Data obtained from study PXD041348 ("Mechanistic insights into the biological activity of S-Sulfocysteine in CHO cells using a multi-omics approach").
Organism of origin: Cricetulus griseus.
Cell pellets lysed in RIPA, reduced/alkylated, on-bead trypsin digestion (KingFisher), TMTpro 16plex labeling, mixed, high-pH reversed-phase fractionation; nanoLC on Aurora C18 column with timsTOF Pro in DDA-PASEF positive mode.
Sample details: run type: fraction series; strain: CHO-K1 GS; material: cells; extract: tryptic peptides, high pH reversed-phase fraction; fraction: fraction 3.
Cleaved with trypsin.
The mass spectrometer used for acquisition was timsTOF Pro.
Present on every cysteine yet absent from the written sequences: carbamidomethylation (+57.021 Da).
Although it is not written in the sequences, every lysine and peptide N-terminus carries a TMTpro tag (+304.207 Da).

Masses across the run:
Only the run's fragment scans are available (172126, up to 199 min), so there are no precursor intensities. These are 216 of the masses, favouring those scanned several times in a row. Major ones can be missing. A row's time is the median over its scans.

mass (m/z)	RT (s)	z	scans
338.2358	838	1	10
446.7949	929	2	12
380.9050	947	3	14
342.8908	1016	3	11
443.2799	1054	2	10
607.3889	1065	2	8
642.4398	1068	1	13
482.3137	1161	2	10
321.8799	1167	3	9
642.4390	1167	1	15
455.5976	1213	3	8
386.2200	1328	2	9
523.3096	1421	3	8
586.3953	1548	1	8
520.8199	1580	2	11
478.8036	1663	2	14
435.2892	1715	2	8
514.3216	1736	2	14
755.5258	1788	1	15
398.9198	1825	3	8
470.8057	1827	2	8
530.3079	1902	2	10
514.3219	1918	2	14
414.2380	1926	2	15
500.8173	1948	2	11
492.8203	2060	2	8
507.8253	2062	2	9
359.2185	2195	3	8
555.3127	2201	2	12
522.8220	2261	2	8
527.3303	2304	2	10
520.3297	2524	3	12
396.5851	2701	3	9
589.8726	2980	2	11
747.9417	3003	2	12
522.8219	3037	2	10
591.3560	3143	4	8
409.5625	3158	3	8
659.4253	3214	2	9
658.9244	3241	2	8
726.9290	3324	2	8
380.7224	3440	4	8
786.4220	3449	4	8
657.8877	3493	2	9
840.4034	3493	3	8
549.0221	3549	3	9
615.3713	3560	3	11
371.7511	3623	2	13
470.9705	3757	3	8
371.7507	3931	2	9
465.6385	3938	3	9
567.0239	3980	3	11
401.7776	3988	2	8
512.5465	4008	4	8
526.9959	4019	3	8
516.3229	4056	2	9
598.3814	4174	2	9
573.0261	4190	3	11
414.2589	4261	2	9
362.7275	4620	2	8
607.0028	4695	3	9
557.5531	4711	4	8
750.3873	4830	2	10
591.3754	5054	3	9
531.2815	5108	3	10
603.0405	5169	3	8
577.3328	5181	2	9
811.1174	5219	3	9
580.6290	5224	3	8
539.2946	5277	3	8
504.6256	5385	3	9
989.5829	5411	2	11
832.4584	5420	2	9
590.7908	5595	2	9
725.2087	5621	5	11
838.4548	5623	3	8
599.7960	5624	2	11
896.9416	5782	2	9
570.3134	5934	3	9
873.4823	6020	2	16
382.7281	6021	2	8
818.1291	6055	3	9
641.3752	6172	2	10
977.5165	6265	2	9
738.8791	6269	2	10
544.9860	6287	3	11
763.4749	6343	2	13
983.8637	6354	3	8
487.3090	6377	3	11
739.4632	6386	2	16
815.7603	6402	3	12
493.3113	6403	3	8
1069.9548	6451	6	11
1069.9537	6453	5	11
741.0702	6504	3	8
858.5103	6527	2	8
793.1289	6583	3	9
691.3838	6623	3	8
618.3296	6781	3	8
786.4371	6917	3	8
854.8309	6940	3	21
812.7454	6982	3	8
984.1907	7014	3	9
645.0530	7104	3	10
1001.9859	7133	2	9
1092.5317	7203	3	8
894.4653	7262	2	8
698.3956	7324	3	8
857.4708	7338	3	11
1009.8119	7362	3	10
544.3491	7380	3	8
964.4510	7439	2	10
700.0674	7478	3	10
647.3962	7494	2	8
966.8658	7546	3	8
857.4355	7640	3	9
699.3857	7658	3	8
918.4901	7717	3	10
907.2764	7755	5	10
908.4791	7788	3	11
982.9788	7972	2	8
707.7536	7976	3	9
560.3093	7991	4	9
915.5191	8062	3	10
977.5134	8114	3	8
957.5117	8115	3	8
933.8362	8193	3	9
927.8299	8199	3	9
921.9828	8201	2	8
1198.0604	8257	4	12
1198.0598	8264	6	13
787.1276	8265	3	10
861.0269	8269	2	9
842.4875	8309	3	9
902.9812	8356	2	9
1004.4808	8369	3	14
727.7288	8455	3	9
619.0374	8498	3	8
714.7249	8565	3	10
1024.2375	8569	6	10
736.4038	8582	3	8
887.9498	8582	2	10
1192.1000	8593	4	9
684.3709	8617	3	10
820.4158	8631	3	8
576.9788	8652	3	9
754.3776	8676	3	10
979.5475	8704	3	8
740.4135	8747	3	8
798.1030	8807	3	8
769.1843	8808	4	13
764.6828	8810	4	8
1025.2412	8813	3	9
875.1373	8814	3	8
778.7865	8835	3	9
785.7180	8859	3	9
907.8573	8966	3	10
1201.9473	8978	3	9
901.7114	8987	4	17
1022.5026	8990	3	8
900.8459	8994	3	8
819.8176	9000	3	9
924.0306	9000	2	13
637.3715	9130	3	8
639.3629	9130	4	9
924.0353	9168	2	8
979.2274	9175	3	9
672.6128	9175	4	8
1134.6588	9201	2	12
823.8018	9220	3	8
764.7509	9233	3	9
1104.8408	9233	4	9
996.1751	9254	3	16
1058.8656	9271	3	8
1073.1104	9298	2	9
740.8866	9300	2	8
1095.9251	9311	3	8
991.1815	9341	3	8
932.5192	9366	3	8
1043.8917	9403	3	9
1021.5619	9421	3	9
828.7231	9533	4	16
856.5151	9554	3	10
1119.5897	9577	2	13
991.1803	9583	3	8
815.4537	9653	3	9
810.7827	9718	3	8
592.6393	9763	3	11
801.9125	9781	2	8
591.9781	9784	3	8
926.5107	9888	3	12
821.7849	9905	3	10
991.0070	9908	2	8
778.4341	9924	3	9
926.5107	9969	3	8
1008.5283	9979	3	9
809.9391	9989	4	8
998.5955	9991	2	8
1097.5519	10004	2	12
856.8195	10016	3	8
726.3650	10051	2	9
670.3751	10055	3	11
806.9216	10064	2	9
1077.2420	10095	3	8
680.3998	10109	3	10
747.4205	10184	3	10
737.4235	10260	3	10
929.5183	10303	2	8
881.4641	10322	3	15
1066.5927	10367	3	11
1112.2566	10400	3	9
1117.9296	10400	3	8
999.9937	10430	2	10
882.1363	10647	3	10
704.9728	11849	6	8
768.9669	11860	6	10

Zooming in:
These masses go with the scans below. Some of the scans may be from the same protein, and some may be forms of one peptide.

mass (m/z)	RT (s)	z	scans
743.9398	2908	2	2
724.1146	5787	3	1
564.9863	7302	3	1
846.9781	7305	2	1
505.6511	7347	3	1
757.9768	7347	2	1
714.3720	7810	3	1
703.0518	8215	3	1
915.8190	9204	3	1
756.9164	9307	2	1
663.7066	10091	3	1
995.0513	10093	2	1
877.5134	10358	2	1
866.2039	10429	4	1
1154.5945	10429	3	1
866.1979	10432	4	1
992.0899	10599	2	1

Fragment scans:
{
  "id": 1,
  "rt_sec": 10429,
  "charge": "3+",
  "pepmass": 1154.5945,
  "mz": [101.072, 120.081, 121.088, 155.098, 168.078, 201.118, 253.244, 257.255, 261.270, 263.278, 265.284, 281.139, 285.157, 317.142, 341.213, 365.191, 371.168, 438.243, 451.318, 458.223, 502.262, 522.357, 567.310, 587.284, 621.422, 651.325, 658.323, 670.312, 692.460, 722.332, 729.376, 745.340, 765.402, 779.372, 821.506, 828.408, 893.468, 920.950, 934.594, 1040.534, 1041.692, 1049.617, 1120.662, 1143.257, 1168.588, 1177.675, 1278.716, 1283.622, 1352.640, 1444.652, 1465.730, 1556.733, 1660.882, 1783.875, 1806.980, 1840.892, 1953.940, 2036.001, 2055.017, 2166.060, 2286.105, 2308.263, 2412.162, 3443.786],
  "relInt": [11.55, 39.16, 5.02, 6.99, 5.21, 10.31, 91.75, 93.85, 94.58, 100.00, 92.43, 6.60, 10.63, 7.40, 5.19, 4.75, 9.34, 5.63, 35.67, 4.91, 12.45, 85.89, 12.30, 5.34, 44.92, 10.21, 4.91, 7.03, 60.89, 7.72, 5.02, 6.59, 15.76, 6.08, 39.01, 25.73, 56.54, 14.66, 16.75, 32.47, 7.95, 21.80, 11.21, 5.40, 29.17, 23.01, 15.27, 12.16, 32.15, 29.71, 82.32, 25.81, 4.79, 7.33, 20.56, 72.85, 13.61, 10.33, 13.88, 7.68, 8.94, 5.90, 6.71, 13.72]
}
Top hit: FDPTQFQDCIVQGLTETGADLEAVAK
Est. probability: 0.99
Source protein: xanthine dehydrogenase (I79_014624, G3HUL2)
Explained peaks: 522.36 [y2], 1840.89 [b13], 692.46 [y4], 893.47 [b5], 621.42 [y3], 120.08 [immonium F], 821.51 [y5], 451.32 [y1], 1040.53 [b6], 1168.59 [b7], 1556.73 [b10], 1177.68 [y9], 1049.62 [y7], 1806.98 [y15], 934.59 [y6], 765.40 [b4], 1278.72 [y10], 2055.02 [b15], 1953.94 [b14], 567.31 [b2], 1283.62 [b8], 101.07 [immonium Q], 1120.66 [y8], 285.16 [internal VQG], 2166.06 [b16-H2O], 1783.88 [b12], 1660.88 [y14-H2O]

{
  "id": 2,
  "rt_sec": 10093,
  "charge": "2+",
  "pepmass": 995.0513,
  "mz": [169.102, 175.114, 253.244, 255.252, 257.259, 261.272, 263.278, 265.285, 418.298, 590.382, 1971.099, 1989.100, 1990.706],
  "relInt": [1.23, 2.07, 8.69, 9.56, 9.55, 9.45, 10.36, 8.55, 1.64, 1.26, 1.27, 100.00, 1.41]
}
Top hit: LATPELLEMAQALER
Est. probability: 0.60
Source protein: eEF1A lysine and N-terminal methyltransferase (Mettl13, G3GZJ7), if the peptide is right
Explained peaks: 1989.10 [prec], 418.30 [b1], 590.38 [b3]

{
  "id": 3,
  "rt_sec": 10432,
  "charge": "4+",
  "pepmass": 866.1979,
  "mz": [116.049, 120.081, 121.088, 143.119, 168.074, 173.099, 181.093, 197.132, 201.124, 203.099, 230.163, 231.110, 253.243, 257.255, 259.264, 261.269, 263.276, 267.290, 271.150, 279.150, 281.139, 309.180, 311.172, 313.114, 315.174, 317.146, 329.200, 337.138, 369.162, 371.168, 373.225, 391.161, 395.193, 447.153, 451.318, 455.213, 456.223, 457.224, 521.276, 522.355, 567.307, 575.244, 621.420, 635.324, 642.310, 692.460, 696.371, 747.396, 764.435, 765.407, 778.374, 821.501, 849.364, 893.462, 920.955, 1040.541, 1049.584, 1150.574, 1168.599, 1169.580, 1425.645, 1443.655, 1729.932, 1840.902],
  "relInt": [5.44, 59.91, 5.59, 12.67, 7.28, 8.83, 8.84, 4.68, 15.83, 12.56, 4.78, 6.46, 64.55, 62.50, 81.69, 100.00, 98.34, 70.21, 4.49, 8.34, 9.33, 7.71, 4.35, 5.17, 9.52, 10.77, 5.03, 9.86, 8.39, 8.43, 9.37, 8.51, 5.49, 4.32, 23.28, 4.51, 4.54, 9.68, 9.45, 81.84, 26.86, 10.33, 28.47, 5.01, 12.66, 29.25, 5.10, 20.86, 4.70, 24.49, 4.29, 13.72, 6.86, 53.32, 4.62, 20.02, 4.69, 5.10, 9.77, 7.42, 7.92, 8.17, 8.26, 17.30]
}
The same neutral mass as scan 1, at another charge and at about the same time. Recurring here: that scan's b6, b7, b13, y1, y2, y3, y4 and y5.
Top hit: FDPTQFQDCIVQGLTETGADLEAVAK
Est. probability: 0.90
Source protein: xanthine dehydrogenase (I79_014624, G3HUL2)
Explained peaks: 522.36 [y2], 120.08 [immonium F], 893.46 [b5], 692.46 [y4], 621.42 [y3], 567.31 [b2], 765.41 [b4], 451.32 [y1], 747.40 [b4-H2O], 1040.54 [b6], 1840.90 [b13], 821.50 [y5], 1168.60 [b7], 391.16 [internal FQD], 1443.66 [b9], 1425.65 [b9-H2O], 1150.57 [b7-H2O]

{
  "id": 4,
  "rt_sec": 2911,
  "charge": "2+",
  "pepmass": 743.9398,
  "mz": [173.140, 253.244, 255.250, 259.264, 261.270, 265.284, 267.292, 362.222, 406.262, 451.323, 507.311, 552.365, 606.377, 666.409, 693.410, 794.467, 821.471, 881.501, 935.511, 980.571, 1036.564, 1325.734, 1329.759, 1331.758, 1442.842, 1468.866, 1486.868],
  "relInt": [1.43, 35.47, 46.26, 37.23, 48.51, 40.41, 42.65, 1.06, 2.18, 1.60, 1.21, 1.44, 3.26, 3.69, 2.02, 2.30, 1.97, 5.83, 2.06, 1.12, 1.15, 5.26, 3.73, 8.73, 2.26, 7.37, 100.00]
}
Top hit: TTVSQNTK
Est. probability: 0.90
Source protein: NADH-cytochrome b5 reductase (LOC100752211, G3H3L4)
Explained peaks: 1486.87 [prec], 881.50 [y5], 666.41 [y3], 606.38 [b3], 794.47 [y4], 406.26 [b1], 935.51 [b6], 693.41 [b4], 821.47 [b5], 451.32 [y1], 552.37 [y2], 507.31 [b2], 1036.56 [b7], 980.57 [y6]

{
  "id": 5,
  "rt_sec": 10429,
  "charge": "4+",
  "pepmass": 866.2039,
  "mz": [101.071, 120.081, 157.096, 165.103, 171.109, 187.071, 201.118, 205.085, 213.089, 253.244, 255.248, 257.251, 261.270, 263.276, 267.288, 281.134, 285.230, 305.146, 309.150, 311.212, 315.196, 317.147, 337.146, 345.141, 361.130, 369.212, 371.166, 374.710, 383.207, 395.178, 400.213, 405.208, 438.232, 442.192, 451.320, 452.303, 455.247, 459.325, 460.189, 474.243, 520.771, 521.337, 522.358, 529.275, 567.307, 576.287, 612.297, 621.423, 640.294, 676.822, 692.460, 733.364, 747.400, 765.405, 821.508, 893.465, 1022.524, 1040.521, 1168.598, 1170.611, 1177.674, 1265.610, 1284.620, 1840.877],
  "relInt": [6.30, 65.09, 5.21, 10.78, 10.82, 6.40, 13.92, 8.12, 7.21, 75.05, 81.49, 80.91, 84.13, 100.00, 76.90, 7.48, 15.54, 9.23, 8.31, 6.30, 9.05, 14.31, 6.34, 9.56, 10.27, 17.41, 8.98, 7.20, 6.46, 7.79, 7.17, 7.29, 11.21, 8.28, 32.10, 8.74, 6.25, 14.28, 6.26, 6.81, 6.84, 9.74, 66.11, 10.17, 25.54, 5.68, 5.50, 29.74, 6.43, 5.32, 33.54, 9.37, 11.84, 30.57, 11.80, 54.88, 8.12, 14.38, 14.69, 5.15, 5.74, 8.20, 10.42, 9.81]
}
The same precursor as scan 3 and at about the same time. The peaks in common include that scan's b6, b7, b13, y1, y2, y3, y4 and y5.
Top hit: FDPTQFQDCIVQGLTETGADLEAVAK
Est. probability: 0.90
Source protein: xanthine dehydrogenase (I79_014624, G3HUL2)
Explained peaks: 522.36 [y2], 120.08 [immonium F], 893.47 [b5], 692.46 [y4], 451.32 [y1], 765.41 [b4], 621.42 [y3], 567.31 [b2], 1168.60 [b7], 1040.52 [b6], 747.40 [b4-H2O], 821.51 [y5], 1840.88 [b13], 345.14 [internal TGAD], 442.19 [internal DPTQ], 1265.61 [b8-H2O], 1022.52 [b6-H2O], 101.07 [immonium Q], 311.21 [y3²⁺], 1177.67 [y9]

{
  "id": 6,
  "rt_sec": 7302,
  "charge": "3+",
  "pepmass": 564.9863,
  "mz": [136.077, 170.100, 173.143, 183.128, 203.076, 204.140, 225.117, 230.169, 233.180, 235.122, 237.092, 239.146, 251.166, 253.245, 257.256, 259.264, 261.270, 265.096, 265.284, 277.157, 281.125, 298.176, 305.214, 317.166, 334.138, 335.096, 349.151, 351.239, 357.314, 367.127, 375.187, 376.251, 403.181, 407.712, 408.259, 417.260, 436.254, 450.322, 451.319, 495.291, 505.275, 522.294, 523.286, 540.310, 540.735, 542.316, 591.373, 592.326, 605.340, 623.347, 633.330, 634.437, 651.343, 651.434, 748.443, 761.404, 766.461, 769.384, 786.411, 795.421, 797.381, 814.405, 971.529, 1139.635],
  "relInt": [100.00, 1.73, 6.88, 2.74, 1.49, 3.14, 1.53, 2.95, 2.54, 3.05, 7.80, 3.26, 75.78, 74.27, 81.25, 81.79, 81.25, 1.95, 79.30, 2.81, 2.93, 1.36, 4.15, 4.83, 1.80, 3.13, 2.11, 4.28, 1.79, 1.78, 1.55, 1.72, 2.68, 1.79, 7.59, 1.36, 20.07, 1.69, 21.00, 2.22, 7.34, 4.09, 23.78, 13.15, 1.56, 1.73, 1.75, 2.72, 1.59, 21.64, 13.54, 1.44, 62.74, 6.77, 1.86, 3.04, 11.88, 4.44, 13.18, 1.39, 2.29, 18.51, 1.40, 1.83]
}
Top hit: MSQYLDSLK
Est. probability: 0.99
Source protein: NADH-cytochrome b5 reductase (LOC100752211, G3H3L4)
Explained peaks: 136.08 [immonium Y], 651.34 [b3], 523.29 [b2], 623.35 [a3], 451.32 [y1], 436.25 [b1], 814.41 [b4], 633.33 [b3-H2O], 786.41 [a4], 766.46 [y4], 408.26 [a1], 505.28 [b2-H2O], 651.43 [y3], 305.21 [tag ion], 797.38 [b4-NH3], 495.29 [a2], 748.44 [y4-H2O]

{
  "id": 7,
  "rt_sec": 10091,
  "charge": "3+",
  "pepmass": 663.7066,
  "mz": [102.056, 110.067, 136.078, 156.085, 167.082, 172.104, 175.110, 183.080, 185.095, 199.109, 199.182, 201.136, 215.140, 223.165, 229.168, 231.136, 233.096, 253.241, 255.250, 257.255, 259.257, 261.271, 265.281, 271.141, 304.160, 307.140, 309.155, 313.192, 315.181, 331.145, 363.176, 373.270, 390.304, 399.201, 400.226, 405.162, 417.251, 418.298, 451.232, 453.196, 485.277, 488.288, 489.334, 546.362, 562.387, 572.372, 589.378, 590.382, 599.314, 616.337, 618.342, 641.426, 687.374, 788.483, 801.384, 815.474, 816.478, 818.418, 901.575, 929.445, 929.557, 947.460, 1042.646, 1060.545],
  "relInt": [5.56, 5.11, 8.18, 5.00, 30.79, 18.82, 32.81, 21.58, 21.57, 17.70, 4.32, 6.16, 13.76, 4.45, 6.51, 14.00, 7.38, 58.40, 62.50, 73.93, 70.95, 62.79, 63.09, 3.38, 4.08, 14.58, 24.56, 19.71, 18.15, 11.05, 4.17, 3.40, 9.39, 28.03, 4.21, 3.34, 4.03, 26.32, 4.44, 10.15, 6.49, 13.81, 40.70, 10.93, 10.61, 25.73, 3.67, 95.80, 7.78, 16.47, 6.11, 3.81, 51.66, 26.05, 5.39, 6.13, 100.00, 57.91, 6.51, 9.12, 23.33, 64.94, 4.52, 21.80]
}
Top hit: LATPELLEMAQALER
Est. probability: 0.99
Source protein: eEF1A lysine and N-terminal methyltransferase (Mettl13, G3GZJ7)
Explained peaks: 816.48 [b5], 590.38 [b3], 947.46 [y8], 818.42 [y7], 687.37 [y6], 489.33 [b2], 418.30 [b1], 788.48 [a5], 572.37 [b3-H2O], 929.56 [b6], 1060.55 [y9], 199.11 [internal TP], 616.34 [y5], 331.15 [internal MAQ], 562.39 [a3], 390.30 [a1], 929.45 [y8-H2O], 599.31 [y5-NH3], 102.06 [immonium E], 801.38 [y7-NH3], 1042.65 [b7], 304.16 [y2], 271.14 [internal AQA]

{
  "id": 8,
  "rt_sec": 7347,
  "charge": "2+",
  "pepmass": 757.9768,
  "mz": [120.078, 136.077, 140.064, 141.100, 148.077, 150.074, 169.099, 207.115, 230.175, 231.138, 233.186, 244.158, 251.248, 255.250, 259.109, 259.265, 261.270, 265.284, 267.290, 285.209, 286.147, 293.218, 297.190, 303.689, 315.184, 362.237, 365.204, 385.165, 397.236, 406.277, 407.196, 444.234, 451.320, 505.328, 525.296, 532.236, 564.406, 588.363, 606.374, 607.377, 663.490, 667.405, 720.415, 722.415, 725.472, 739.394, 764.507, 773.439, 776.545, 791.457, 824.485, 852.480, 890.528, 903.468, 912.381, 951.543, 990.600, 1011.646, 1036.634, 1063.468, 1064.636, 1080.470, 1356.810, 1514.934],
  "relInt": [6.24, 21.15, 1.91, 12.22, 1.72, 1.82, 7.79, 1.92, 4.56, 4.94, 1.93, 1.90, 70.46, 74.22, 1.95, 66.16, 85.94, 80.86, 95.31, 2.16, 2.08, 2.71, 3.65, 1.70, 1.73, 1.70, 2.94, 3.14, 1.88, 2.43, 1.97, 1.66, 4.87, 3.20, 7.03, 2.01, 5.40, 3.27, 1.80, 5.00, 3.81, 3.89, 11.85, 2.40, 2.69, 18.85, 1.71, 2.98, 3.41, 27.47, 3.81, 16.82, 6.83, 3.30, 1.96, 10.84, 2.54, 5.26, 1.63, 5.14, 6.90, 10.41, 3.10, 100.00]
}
Top hit: GYVDLVIK
Est. probability: 0.90
Source protein: NADH-cytochrome b5 reductase (LOC100752211, G3H3L4)
Explained peaks: 1514.93 [prec], 136.08 [immonium Y], 739.39 [b4], 852.48 [b5], 951.54 [b6], 525.30 [b2], 1064.64 [b7], 564.41 [y2], 451.32 [y1], 824.49 [a5], 776.55 [y4], 362.24 [b1], 1036.63 [a7]

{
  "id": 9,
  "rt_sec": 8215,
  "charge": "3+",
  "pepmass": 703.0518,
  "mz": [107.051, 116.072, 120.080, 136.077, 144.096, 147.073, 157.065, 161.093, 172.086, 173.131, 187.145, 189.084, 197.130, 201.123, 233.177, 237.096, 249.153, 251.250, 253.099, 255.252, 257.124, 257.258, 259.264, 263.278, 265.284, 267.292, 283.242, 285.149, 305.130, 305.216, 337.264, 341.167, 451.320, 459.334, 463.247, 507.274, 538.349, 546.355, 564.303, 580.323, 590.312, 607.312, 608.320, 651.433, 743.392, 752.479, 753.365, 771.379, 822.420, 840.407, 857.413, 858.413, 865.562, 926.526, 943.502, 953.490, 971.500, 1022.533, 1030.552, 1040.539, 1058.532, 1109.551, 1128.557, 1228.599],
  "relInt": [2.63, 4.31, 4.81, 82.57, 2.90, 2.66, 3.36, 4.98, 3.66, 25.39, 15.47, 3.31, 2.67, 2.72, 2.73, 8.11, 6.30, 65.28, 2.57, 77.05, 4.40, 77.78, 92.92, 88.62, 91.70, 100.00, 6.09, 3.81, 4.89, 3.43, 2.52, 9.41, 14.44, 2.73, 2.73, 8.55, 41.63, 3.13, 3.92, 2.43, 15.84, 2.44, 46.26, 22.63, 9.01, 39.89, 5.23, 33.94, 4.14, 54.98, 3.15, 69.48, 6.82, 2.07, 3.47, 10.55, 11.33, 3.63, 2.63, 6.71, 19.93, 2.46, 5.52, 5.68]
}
Top hit: unknown

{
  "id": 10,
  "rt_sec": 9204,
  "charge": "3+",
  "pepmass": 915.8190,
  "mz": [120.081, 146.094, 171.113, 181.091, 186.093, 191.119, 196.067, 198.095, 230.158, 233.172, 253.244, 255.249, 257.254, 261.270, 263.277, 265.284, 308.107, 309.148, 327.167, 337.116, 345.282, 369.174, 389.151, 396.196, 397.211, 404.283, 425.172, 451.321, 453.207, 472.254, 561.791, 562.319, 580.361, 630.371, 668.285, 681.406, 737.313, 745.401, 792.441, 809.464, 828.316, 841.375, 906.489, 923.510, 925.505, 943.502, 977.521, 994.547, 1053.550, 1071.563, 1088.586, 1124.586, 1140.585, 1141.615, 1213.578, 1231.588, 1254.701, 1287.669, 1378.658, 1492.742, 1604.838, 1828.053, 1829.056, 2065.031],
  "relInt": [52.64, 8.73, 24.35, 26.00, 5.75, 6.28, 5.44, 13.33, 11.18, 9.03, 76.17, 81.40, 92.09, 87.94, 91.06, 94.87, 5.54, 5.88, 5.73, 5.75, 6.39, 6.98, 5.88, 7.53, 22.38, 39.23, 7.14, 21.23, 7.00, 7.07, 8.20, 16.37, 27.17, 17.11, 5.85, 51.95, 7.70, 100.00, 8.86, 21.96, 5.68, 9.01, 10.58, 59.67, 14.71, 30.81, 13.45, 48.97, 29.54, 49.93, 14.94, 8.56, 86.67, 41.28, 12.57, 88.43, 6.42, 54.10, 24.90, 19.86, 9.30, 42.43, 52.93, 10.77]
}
Top hit: VPEDPTQCFLLFANQTEK
Est. probability: 0.99
Source protein: NADH-cytochrome b5 reductase (LOC100752211, G3H3L4)
Explained peaks: 745.40 [b4], 1231.59 [b8], 923.51 [y5], 120.08 [immonium F], 681.41 [y3], 1071.56 [b7], 994.55 [y6], 1141.62 [y7], 404.28 [b1], 943.50 [b6], 1053.55 [b7-H2O], 580.36 [y2], 1378.66 [b9], 809.46 [y4], 451.32 [y1], 630.37 [b3], 925.51 [b6-H2O], 977.52 [y6-NH3], 1213.58 [b8-H2O], 2065.03 [b15], 906.49 [y5-NH3], 1604.84 [b11], 792.44 [y4-NH3], 1124.59 [y7-NH3], 1254.70 [y8], 668.29 [internal PEDPTQ], 327.17 [internal PTQ], 308.11 [internal CF]

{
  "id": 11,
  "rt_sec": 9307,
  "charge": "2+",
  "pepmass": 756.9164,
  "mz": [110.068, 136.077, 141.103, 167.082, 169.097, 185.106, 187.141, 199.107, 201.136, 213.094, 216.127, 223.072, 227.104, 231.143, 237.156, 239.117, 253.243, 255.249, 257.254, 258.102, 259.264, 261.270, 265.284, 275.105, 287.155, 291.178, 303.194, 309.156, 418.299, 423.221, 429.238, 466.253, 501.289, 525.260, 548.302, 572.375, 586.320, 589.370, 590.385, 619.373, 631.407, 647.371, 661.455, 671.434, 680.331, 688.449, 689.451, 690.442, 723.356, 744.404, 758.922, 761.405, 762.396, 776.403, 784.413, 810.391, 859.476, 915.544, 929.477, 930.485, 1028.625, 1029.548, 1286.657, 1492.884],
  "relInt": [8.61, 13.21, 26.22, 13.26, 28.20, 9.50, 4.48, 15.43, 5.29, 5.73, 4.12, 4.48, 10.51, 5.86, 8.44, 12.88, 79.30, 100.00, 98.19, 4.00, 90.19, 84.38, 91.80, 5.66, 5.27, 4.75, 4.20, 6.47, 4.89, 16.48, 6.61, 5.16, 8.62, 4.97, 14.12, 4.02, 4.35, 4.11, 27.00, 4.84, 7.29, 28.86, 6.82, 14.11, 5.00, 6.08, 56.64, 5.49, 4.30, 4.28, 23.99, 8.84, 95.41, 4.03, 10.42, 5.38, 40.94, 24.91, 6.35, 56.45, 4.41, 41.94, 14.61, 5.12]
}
Top hit: not identified

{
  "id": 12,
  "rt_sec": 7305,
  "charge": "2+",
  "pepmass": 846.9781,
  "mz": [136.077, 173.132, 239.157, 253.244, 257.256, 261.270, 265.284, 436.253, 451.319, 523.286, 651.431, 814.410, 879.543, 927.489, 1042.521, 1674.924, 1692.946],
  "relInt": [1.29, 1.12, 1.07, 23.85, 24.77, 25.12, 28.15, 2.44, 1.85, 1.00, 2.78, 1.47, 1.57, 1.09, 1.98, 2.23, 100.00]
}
The same neutral mass as scan 6, at another charge and at about the same time. The peaks in common include that scan's b1, b2, b4, y1 and y3.
Top hit: MSQYLDSLK
Est. probability: 0.90
Source protein: NADH-cytochrome b5 reductase (LOC100752211, G3H3L4)
Explained peaks: 1692.95 [prec], 651.43 [y3], 436.25 [b1], 1042.52 [b6], 451.32 [y1], 879.54 [y5], 814.41 [b4], 136.08 [immonium Y], 927.49 [b5], 523.29 [b2]

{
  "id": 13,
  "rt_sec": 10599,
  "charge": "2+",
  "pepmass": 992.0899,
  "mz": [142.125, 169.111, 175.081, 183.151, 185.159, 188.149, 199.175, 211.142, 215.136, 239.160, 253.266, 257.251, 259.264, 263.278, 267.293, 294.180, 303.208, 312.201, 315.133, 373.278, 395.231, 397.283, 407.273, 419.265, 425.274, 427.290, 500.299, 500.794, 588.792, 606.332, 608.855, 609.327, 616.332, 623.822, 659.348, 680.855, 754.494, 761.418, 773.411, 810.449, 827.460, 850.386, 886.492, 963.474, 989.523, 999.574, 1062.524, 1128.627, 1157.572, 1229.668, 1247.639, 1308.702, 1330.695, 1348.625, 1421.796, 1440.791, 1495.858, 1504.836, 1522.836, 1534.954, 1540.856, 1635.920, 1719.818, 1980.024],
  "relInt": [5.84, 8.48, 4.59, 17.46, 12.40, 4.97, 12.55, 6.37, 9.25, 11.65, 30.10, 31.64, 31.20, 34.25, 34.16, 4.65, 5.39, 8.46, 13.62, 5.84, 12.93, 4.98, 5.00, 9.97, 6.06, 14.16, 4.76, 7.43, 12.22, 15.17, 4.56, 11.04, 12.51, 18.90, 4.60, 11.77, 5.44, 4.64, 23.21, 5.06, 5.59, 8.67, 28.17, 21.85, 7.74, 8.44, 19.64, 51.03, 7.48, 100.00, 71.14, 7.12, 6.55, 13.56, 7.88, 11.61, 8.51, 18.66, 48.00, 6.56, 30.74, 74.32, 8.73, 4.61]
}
Top hit: NPEQLLETPLTLLVV
Est. probability: 0.99
Source protein: eEF1A lysine and N-terminal methyltransferase (Mettl13, G3GZJ7)
Explained peaks: 1229.67 [b8], 1635.92 [b12-H2O], 1128.63 [b7], 1522.84 [b11-H2O], 1540.86 [b11], 886.49 [b5], 773.41 [b4], 427.29 [internal TLLV], 419.27 [b1], 999.57 [b6], 1421.80 [b10-H2O], 1308.70 [b9-H2O], 425.27 [internal PLTL], 754.49 [y7]

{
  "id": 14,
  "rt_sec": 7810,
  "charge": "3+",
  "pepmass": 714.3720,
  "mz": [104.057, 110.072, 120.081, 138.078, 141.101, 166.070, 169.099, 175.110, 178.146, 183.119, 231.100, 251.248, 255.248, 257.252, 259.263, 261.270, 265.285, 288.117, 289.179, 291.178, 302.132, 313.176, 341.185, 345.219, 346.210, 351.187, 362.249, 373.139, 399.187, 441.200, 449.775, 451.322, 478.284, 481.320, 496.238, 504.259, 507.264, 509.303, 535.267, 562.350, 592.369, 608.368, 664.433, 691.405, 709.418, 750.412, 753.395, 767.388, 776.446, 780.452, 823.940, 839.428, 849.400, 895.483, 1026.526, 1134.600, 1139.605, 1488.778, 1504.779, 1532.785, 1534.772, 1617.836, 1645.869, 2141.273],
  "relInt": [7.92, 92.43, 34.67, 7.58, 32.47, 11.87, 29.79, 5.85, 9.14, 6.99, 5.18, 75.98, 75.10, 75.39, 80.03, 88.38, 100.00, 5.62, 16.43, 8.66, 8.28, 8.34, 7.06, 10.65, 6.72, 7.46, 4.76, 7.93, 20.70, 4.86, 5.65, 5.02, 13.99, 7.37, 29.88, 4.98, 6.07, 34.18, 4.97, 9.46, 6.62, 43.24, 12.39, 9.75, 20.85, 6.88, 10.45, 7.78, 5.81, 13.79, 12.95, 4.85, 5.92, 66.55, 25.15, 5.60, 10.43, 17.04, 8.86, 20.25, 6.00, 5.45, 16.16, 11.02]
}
Top hit: GFVTADMIQQHLPPPAD
Est. probability: 0.99
Source protein: NADH-cytochrome b5 reductase (LOC100752211, G3H3L4)
Explained peaks: 110.07 [immonium H], 895.48 [b6], 608.37 [b3], 120.08 [immonium F], 509.30 [b2], 496.24 [y5], 1026.53 [b7], 709.42 [b4], 399.19 [y4], 1532.79 [b11], 1645.87 [b12], 780.45 [b5], 1139.61 [b8], 691.41 [b4-H2O], 1504.78 [a11], 302.13 [y3], 507.26 [internal IQQH], 288.12 [internal TAD]

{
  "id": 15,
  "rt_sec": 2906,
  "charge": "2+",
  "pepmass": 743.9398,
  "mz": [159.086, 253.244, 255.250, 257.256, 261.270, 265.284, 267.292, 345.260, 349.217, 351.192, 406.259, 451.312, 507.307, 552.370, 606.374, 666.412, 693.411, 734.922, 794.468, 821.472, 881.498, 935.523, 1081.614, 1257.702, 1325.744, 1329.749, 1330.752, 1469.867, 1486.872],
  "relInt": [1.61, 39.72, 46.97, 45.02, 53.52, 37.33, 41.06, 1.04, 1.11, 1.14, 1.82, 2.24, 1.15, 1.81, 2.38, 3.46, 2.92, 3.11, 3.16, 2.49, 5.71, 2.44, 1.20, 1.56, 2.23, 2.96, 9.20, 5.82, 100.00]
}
The same precursor as scan 4 and at about the same time. The peaks in common include scan 4's b4, b5, b6, y1, y2, y3, y4 and y5.
Top hit: TTVSQNTK
Est. probability: 0.90
Source protein: NADH-cytochrome b5 reductase (LOC100752211, G3H3L4)
Explained peaks: 1486.87 [prec], 881.50 [y5], 666.41 [y3], 794.47 [y4], 734.92 [prec-H2O²⁺], 693.41 [b4], 821.47 [b5], 935.52 [b6], 606.37 [b3], 451.31 [y1], 406.26 [b1], 552.37 [y2], 1081.61 [y7], 507.31 [b2]

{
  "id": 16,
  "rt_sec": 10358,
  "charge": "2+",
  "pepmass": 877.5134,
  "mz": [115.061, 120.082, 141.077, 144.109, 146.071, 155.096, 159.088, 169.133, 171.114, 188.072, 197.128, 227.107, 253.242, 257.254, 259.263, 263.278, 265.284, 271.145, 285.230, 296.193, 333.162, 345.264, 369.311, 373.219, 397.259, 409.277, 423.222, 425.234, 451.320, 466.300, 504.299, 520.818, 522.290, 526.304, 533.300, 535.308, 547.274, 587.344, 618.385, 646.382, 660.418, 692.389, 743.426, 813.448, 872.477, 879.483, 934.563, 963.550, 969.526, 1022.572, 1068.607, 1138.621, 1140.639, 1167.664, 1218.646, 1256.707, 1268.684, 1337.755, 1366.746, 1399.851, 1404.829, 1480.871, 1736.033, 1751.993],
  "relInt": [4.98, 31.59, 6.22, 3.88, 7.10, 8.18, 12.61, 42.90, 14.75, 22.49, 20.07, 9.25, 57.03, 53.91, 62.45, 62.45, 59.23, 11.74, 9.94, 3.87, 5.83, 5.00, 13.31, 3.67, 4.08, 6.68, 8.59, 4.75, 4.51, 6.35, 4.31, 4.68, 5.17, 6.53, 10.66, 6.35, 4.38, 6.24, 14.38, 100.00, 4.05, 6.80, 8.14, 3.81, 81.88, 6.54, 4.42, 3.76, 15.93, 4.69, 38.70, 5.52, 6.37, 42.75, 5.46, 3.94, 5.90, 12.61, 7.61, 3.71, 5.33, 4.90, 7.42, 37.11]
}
Top hit: NNIPEPVVIGIVW
Est. probability: 0.99
Source protein: xanthine dehydrogenase (I79_014624, G3HUL2)
Explained peaks: 646.38 [b3], 872.48 [b5], 1167.66 [b8], 1068.61 [b7], 969.53 [b6], 618.39 [a3], 1337.76 [b10], 533.30 [b2], 423.22 [internal PEPV], 743.43 [b4], 409.28 [internal PVVI], 466.30 [internal PVVIG], 587.34 [y5], 522.29 [internal PEPVV], 425.23 [internal EPVV], 296.19 [internal PVV]

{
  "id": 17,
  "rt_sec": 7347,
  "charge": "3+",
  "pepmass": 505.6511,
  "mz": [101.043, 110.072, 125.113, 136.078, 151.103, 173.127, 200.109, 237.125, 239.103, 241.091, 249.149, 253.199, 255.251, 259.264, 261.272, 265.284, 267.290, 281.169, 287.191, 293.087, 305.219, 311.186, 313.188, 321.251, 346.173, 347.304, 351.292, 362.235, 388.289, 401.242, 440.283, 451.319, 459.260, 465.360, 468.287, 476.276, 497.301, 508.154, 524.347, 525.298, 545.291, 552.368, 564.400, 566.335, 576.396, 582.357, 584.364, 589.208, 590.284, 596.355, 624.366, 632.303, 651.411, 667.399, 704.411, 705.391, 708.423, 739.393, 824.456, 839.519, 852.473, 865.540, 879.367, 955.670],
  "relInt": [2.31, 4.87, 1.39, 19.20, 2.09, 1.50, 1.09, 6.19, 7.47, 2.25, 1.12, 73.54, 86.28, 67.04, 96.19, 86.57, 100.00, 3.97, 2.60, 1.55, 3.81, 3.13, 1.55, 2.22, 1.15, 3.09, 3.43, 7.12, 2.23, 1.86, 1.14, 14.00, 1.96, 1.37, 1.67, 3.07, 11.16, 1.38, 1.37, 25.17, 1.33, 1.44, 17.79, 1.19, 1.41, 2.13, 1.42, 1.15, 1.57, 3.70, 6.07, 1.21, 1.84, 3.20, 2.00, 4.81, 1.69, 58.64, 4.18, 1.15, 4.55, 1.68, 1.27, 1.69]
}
The same neutral mass as scan 8, at another charge and at about the same time. Shared peaks include scan 8's b1, b2, b4, b5, y1 and y2.
Top hit: GYVDLVIK
Est. probability: 0.99
Source protein: NADH-cytochrome b5 reductase (LOC100752211, G3H3L4)
Explained peaks: 739.39 [b4], 525.30 [b2], 564.40 [y2], 451.32 [y1], 497.30 [a2], 362.24 [b1], 624.37 [b3], 852.47 [b5]

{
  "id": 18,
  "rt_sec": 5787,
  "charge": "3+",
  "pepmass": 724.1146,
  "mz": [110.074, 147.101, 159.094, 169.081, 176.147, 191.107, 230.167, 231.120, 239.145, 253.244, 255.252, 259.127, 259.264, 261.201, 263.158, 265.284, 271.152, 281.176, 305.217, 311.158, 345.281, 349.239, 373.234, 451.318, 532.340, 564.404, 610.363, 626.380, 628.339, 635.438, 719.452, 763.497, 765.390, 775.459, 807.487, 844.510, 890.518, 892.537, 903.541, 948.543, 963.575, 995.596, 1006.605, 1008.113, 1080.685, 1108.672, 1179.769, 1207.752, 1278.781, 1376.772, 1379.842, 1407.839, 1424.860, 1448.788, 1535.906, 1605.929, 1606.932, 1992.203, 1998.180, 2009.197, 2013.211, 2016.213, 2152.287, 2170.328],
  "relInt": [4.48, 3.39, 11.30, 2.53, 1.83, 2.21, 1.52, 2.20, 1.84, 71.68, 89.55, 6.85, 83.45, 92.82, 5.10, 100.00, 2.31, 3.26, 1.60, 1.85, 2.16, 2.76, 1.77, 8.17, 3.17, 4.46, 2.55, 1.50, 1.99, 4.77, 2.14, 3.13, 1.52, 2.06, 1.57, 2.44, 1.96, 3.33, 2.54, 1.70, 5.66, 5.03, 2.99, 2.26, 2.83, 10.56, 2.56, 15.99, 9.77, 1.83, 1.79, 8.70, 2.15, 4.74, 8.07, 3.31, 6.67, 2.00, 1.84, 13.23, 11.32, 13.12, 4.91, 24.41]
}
Top hit: KEELVAEQALK
Est. probability: 0.60
Next best: KEELVAEQAIK, 0.30
These differ only by I and L, which have the same mass.
Source protein: xanthine dehydrogenase (I79_014624, G3HUL2)
Explained peaks (first sequence): 2170.33 [prec], 1207.75 [b5], 1108.67 [b4], 1278.78 [b6], 1407.84 [b7], 451.32 [y1], 1535.91 [b8], 1606.93 [b9], 963.58 [y6], 995.60 [b3], 635.44 [y3], 564.40 [y2], 892.54 [y5], 763.50 [y4], 1080.69 [a4], 1379.84 [a7]

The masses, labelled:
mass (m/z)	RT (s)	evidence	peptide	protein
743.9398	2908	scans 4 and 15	TTVSQNTK	NADH-cytochrome b5 reductase (G3H3L4)
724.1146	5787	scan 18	KEELVAEQALK (I or L uncertain)	xanthine dehydrogenase (G3HUL2)
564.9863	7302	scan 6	MSQYLDSLK	NADH-cytochrome b5 reductase (G3H3L4)
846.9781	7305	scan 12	MSQYLDSLK	NADH-cytochrome b5 reductase (G3H3L4)
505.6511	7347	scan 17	GYVDLVIK	NADH-cytochrome b5 reductase (G3H3L4)
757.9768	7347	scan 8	GYVDLVIK	NADH-cytochrome b5 reductase (G3H3L4)
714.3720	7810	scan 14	GFVTADMIQQHLPPPAD	NADH-cytochrome b5 reductase (G3H3L4)
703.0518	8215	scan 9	unassigned	-
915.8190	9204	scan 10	VPEDPTQCFLLFANQTEK	NADH-cytochrome b5 reductase (G3H3L4)
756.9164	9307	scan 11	unassigned	-
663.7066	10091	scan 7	LATPELLEMAQALER	Mettl13
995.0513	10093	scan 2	LATPELLEMAQALER (uncertain)	Mettl13, if the peptide is right
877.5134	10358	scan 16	NNIPEPVVIGIVW	xanthine dehydrogenase (G3HUL2)
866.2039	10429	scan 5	FDPTQFQDCIVQGLTETGADLEAVAK	xanthine dehydrogenase (G3HUL2)
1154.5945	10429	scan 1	FDPTQFQDCIVQGLTETGADLEAVAK	xanthine dehydrogenase (G3HUL2)
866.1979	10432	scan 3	FDPTQFQDCIVQGLTETGADLEAVAK	xanthine dehydrogenase (G3HUL2)
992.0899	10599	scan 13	NPEQLLETPLTLLVV	Mettl13

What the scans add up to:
- Scans 1, 3, 5, 16 and 18: 3 peptides of xanthine dehydrogenase (I79_014624, G3HUL2). These scans cover residues 2856-2881, 3114-3126 and 3138-3148 of its 3236 residues.
- Scans 4, 6, 8, 10, 12, 14, 15 and 17: 5 peptides of NADH-cytochrome b5 reductase (LOC100752211, G3H3L4). These scans cover residues 55-62, 108-115, 131-139, 201-218 and 255-271 of its 305 residues.
- Scans 7 and 13: 2 peptides of eEF1A lysine and N-terminal methyltransferase (Mettl13, G3GZJ7). These scans cover residues 487-501 and 660-674 of its 699 residues. Scan 2 may belong here too.